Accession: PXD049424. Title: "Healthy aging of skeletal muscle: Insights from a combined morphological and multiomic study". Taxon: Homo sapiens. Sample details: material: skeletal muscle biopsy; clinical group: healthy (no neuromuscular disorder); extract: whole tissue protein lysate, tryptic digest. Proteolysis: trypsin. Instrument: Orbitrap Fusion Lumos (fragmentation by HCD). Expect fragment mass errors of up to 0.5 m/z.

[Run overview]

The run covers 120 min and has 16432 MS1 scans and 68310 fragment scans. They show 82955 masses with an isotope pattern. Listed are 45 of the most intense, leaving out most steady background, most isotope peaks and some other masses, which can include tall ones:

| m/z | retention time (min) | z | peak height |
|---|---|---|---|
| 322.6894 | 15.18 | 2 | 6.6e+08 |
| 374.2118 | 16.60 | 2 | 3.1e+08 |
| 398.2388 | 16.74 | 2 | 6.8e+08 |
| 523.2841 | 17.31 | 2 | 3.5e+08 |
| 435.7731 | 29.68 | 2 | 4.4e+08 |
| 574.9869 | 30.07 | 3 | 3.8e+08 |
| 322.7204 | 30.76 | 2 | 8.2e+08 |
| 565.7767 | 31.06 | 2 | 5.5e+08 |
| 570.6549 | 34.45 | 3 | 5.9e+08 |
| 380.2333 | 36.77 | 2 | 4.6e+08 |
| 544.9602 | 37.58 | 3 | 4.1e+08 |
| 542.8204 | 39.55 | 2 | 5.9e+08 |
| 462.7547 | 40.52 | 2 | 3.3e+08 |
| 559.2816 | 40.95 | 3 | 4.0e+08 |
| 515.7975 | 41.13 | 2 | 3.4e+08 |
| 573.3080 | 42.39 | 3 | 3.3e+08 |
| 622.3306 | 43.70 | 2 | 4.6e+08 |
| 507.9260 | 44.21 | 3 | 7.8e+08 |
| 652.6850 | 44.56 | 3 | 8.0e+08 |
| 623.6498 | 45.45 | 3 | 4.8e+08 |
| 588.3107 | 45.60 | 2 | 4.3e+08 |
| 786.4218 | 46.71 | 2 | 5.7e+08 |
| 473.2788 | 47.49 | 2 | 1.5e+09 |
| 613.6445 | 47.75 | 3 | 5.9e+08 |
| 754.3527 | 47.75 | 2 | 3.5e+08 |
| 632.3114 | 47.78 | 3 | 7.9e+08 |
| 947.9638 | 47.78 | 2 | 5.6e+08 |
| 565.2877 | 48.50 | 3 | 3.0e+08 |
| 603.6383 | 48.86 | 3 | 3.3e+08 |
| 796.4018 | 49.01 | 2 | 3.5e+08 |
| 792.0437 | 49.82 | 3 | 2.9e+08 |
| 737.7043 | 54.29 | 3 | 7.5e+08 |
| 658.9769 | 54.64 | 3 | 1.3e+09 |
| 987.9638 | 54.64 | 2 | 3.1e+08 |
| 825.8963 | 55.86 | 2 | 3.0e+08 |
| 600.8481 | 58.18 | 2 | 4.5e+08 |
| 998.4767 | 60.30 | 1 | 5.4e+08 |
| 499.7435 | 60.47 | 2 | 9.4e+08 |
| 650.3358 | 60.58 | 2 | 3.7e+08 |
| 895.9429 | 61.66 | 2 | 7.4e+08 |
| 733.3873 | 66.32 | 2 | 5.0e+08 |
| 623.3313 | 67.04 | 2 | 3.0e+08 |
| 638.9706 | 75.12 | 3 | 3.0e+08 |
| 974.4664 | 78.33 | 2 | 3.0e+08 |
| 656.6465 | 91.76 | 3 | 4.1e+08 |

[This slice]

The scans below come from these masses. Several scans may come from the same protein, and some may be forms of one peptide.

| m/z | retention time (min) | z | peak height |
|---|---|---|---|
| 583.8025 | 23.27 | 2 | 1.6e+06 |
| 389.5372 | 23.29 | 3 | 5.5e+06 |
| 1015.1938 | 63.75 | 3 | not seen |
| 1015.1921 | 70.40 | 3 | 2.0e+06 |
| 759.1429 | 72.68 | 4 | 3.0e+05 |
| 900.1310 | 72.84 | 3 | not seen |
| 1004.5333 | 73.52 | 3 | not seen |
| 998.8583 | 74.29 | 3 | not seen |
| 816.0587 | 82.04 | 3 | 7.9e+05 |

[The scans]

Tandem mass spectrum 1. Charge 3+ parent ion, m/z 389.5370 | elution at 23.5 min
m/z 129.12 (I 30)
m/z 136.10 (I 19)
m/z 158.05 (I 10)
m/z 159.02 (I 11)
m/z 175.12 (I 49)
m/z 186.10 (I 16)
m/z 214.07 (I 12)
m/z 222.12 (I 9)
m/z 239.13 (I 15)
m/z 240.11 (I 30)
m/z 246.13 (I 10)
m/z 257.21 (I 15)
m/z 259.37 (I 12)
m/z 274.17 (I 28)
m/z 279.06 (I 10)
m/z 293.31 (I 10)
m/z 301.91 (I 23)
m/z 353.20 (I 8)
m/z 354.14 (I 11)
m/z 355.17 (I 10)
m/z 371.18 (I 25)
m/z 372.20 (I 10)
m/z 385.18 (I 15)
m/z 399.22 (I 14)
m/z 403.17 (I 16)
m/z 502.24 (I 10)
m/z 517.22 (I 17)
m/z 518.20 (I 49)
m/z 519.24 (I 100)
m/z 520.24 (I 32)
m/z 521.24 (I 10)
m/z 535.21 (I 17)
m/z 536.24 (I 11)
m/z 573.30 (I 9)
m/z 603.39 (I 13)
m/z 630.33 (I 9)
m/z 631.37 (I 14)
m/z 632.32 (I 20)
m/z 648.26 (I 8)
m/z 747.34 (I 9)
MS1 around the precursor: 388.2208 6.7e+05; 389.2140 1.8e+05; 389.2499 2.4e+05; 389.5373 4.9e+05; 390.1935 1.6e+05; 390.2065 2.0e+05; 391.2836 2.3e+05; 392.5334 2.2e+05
What each peak is: y1 (175.12), y2 (274.17), y4 (519.24), y5 (632.32), y6 (747.34), b2 (257.21), b2(2+) (129.12), b4 (535.21), b5 (648.26), y1-NH3 (158.05), y3-NH3 (371.18), y4-NH3 (502.24), b2-H2O (239.13), b2-NH3 (240.11), b3-NH3 (403.17), b4-H2O (517.22), b5-H2O (630.33), immonium Y (136.10), y4 13C (520.24)
Best hit: QKYDIMNVR - 99%

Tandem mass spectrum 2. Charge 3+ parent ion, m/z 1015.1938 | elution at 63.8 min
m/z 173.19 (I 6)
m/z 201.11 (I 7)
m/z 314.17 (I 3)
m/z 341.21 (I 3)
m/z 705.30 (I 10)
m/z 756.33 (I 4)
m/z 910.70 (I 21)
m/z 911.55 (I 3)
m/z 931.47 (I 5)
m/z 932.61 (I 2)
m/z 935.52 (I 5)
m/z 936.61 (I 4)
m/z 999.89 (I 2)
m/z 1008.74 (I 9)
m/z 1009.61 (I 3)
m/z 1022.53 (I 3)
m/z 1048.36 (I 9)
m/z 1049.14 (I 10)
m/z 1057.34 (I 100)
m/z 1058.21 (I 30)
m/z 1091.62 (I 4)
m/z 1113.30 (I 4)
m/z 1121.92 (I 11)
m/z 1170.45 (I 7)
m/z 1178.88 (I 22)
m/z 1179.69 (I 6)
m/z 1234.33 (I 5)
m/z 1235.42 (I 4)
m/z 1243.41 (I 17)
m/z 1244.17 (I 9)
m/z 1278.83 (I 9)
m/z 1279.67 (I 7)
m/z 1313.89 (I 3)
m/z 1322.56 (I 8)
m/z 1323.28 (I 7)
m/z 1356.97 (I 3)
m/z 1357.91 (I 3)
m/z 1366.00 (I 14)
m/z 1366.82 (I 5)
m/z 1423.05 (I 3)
What each peak is: y8 (935.52), y9 (1091.62), y15(2+) (910.70), y17(2+) (1008.74), y18(2+) (1057.34), y18(3+) (705.30), y19(2+) (1121.92), y20(2+) (1178.88), y21(2+) (1243.41), y22(2+) (1278.83), y23(2+) (1322.56), y24(2+) (1366.00), b2 (201.11), b3 (314.17), b9 (931.47), y18-H2O(2+) (1048.36), y21-H2O(2+) (1234.33), a2 (173.19), b9 13C (932.61), y8 13C (936.61)
Best hit: SLLSSAENEPPVPLVSNW(diox)RPPQPINNR - 85%

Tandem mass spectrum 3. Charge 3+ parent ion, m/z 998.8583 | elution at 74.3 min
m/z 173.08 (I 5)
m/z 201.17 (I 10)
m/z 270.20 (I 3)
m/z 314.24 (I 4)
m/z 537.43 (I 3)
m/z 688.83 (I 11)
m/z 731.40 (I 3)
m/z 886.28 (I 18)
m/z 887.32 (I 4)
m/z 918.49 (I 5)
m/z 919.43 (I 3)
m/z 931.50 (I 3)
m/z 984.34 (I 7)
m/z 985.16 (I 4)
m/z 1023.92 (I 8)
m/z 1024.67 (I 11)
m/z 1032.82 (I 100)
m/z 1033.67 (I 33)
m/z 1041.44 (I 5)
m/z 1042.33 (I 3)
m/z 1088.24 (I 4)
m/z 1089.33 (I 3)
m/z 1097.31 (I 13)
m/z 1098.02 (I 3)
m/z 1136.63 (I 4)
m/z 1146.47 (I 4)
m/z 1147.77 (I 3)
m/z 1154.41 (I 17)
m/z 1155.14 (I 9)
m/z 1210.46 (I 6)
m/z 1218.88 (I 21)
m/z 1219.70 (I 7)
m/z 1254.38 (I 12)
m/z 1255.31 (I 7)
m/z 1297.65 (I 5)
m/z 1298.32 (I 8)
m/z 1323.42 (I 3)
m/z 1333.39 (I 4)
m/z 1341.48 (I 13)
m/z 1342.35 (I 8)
What each peak is: y8 (918.49), y12(2+) (731.40), y15(2+) (886.28), y17(2+) (984.34), y18(2+) (1032.82), y18(3+) (688.83), y19(2+) (1097.31), y20(2+) (1154.41), y21(2+) (1218.88), y22(2+) (1254.38), y23(2+) (1297.65), y24(2+) (1341.48), b2 (201.17), b3 (314.24), b9 (931.50), a2 (173.08), y18-H2O(2+) or y18-NH3(2+) (1023.92), y8 13C (919.43)
Best hit: SLLSSAENEPPVPLVSNWRPPQPINN(-nh3)R - 15% or SLLSSAENEPPVPLVSNWRPPQPIN(-nh3)NR - 15% or SLLSSAENEPPVPLVSNWRPPQ(-nh3)PINNR - 10%
Same sequence; the site is what is uncertain.

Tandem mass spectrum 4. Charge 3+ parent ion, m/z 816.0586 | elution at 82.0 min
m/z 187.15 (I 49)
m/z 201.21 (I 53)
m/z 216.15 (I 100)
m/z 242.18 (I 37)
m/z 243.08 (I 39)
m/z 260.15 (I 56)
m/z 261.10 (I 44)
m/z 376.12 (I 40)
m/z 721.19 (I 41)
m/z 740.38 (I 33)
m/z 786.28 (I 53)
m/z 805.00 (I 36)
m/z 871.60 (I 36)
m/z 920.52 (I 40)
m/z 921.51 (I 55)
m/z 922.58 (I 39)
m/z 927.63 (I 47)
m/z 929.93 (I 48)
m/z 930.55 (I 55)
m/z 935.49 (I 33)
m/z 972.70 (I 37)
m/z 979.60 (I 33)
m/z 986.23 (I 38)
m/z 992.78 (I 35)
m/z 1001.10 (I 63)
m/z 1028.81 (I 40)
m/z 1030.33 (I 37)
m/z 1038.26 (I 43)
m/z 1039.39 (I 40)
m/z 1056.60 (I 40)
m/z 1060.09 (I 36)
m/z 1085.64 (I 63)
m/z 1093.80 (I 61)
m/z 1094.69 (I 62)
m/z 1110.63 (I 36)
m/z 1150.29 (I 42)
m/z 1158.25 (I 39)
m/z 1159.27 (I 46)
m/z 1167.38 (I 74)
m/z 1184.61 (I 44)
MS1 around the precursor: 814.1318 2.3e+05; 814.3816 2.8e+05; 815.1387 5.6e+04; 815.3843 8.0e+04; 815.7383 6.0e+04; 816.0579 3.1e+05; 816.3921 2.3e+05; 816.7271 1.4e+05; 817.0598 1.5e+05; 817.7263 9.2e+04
What each peak is: no assignments
Best hit: no confident match

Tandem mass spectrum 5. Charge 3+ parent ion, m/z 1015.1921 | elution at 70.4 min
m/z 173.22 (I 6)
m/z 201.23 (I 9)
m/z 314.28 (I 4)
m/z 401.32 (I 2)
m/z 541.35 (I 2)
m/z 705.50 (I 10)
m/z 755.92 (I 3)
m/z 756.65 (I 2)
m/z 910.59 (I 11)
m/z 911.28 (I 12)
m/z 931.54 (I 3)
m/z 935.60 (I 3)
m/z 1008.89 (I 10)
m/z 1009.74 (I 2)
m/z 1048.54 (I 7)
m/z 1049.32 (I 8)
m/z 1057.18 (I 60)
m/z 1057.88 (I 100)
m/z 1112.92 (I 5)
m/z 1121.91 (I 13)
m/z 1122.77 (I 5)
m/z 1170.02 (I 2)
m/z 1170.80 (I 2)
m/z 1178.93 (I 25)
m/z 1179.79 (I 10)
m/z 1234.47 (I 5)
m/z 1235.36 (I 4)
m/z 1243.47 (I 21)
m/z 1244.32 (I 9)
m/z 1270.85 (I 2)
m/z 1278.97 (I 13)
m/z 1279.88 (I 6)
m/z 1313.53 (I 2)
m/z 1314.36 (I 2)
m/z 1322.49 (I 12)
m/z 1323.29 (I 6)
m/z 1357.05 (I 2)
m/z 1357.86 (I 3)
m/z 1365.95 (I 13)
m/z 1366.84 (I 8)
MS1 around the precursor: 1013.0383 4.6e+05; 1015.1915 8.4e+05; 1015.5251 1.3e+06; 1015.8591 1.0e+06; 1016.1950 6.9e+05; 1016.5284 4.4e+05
What each peak is: y8 (935.60), y12(2+) (755.92), y15(2+) (910.59), y17(2+) (1008.89), y18(2+) (1057.18), y18(3+) (705.50), y19(2+) (1121.91), y20(2+) (1178.93), y21(2+) (1243.47), y22(2+) (1278.97), y23(2+) (1322.49), y24(2+) (1365.95), b2 (201.23), b3 (314.28), b4 (401.32), b9 (931.54), b6-H2O (541.35), a2 (173.22)
Best hit: SLLSSAENEPPVPLVSNW(diox)RPPQPINNR - 35%

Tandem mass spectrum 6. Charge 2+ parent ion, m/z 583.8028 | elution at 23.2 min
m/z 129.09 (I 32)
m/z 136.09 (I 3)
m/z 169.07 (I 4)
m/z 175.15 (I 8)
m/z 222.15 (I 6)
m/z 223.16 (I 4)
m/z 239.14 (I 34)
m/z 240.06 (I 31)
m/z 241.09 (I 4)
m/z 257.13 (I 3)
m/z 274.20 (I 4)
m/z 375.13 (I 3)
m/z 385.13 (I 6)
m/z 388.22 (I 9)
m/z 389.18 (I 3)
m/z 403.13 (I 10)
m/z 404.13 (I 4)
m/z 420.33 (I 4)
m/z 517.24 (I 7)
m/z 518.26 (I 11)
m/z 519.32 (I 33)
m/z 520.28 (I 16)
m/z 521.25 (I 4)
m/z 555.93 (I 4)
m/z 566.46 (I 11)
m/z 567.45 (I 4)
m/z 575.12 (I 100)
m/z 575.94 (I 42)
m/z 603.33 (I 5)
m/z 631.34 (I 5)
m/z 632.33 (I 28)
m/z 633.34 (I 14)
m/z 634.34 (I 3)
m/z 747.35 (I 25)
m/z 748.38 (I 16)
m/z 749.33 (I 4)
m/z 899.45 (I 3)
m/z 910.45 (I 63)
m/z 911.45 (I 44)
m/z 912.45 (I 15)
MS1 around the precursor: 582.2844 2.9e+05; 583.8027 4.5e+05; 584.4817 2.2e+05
The same neutral mass as scan 1, in a different charge state and at about the same time. Shared peaks include scan 1's y1, y2, y4, y5 and y6.
What each peak is: y1 (175.15), y2 (274.20), y3 (388.22), y4 (519.32), y5 (632.33), y6 (747.35), y7 (910.45), b3 (420.33), b2-H2O (239.14), b3-NH3 (403.13), b4-H2O (517.24), b4-NH3 (518.26), b5-NH3 (631.34), parent-H2O(2+) (575.12), immonium Y (136.09), y3 13C (389.18), y5 13C (633.34), y7 13C (911.45)
Best hit: QKYDIMNVR - 99%

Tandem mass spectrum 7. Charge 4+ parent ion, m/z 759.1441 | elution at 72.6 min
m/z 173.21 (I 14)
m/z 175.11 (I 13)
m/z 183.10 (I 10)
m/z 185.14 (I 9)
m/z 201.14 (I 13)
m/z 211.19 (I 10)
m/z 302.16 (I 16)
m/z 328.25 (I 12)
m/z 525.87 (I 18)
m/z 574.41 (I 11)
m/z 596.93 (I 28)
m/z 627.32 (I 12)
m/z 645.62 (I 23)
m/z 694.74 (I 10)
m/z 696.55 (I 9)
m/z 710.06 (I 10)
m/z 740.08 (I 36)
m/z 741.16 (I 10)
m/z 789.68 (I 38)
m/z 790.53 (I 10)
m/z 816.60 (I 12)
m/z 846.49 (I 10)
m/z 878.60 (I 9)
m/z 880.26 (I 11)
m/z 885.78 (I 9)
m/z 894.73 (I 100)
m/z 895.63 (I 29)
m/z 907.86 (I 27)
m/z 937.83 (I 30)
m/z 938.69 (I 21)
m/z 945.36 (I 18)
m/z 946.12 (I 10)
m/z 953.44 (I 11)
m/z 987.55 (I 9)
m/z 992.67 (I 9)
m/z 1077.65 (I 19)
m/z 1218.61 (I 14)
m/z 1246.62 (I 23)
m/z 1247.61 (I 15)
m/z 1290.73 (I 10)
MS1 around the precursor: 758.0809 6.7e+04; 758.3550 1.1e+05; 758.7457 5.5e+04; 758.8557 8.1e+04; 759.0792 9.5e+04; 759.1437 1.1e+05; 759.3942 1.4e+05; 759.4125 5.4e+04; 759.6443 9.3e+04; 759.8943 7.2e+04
What each peak is: y1 (175.11), y11(2+) (696.55), y12(2+) (740.08), y13(2+) (789.68), y15(2+) (894.73), y15(3+) (596.93), y17(2+) (992.67), y18(3+) (694.74), y24(3+) (907.86), y25(3+) (945.36), b2 (201.14), b9 (953.44), b10(2+) (525.87), b11(2+) (574.41), b12 (1246.62), b2-H2O (183.10), a2 (173.21), a12 (1218.61), b12 13C (1247.61)
Best hit: SLLSSAENEPPVPLVSNWRPPQPINNR + a sodium ion in place of a proton (+21.982 Da) (site open) - 40%

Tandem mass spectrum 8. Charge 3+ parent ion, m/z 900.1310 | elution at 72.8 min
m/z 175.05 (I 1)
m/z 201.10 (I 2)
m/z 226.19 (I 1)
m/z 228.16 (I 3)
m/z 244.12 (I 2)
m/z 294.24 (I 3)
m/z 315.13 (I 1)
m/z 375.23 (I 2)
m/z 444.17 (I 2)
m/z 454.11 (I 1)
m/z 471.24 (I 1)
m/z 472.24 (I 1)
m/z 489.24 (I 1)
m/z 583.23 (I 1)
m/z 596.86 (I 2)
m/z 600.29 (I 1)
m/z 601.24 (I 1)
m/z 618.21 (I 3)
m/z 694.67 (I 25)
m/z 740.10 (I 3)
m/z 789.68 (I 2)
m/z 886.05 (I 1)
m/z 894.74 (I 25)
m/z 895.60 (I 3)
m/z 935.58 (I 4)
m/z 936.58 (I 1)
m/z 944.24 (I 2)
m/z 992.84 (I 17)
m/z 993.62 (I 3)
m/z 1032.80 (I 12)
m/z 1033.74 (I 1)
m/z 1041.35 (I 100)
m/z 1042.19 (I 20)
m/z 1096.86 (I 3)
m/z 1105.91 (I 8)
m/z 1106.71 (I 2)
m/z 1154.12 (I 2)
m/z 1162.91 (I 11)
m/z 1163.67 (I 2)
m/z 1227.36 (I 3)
What each peak is: y8 (935.58), y12(2+) (740.10), y15(2+) (894.74), y15(3+) (596.86), y16(2+) (944.24), y17(2+) (992.84), y18(2+) (1041.35), y18(3+) (694.67), y19(2+) (1105.91), y20(2+) (1162.91), y21(2+) (1227.36), b6 (618.21), b3-H2O (228.16), y8 13C (936.58)
Best hit: SSAENEPPVPLVSNWRPPQPINNR - 90%

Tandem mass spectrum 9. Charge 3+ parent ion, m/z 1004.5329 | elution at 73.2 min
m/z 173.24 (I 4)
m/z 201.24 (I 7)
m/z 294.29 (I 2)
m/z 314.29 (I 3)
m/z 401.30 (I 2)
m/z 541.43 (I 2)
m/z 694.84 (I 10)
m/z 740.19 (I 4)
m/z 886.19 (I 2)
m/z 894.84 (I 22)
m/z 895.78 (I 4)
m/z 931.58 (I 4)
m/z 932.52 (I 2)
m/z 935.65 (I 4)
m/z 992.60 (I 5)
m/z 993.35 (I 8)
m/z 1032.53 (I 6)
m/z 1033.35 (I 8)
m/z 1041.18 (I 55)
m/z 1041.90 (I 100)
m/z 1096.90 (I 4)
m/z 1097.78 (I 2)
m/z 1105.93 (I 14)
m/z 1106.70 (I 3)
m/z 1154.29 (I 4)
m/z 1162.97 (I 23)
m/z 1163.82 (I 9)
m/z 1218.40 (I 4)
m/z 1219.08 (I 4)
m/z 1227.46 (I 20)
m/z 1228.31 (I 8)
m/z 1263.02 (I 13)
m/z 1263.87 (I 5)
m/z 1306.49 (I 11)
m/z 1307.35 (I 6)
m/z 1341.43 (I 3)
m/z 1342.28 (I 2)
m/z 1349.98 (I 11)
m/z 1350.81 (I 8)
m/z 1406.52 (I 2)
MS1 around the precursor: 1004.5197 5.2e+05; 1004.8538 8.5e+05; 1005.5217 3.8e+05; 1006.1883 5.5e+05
Against scan 2, this peptide measures about 31.98 Da lighter. The peaks in common include that scan's b2, b3 and b9. Shifted by that mass, divided by the ion's charge: that scan's y15(2+) to 894.84, y17(2+) to 992.60, y18(2+) to 1041.18, y18(3+) to 694.84, y19(2+) to 1105.93.
What each peak is: y12(2+) (740.19), y15(2+) (894.84), y17(2+) (992.60), y18(2+) (1041.18), y18(3+) (694.84), y19(2+) (1105.93), y20(2+) (1162.97), y21(2+) (1227.46), y22(2+) (1263.02), y23(2+) (1306.49), y24(2+) (1349.98), b2 (201.24), b3 (314.29), b4 (401.30), b9 (931.58), a2 (173.24), b9 13C (932.52)
Best hit: SLLSSAENEPPVPLVSNWRPPQPINNR - 90%

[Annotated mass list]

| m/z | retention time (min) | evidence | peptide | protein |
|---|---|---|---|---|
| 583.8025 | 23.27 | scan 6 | QKYDIMNVR | a variant or close relative of TNNT3 |
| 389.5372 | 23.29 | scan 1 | QKYDIMNVR | a variant or close relative of TNNT3 |
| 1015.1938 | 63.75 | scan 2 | SLLSSAENEPPVPLVSNW(diox)RPPQPINNR | CA3 |
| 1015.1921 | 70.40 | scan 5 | SLLSSAENEPPVPLVSNW(diox)RPPQPINNR (only a guess) | CA3, if the peptide is right |
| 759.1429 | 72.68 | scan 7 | SLLSSAENEPPVPLVSNWRPPQPINNR with a sodium ion in place of a proton (+21.982 Da); the site is not settled (only a guess) | CA3, if the peptide is right |
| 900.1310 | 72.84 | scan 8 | SSAENEPPVPLVSNWRPPQPINNR | CA3 |
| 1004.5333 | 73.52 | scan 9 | SLLSSAENEPPVPLVSNWRPPQPINNR | CA3 |
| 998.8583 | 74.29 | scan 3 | SLLSSAENEPPVPLVSNWRPPQPINN(-nh3)R (only a guess) | CA3, if the peptide is right |
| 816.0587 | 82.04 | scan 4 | not assigned | - |

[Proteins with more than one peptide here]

- Scans 2, 8 and 9: 2 peptides of Carbonic anhydrase 3 (CA3, P07451). These scans cover residues 227-253 of its 260 residues. Scans 3, 5 and 7 may belong here too.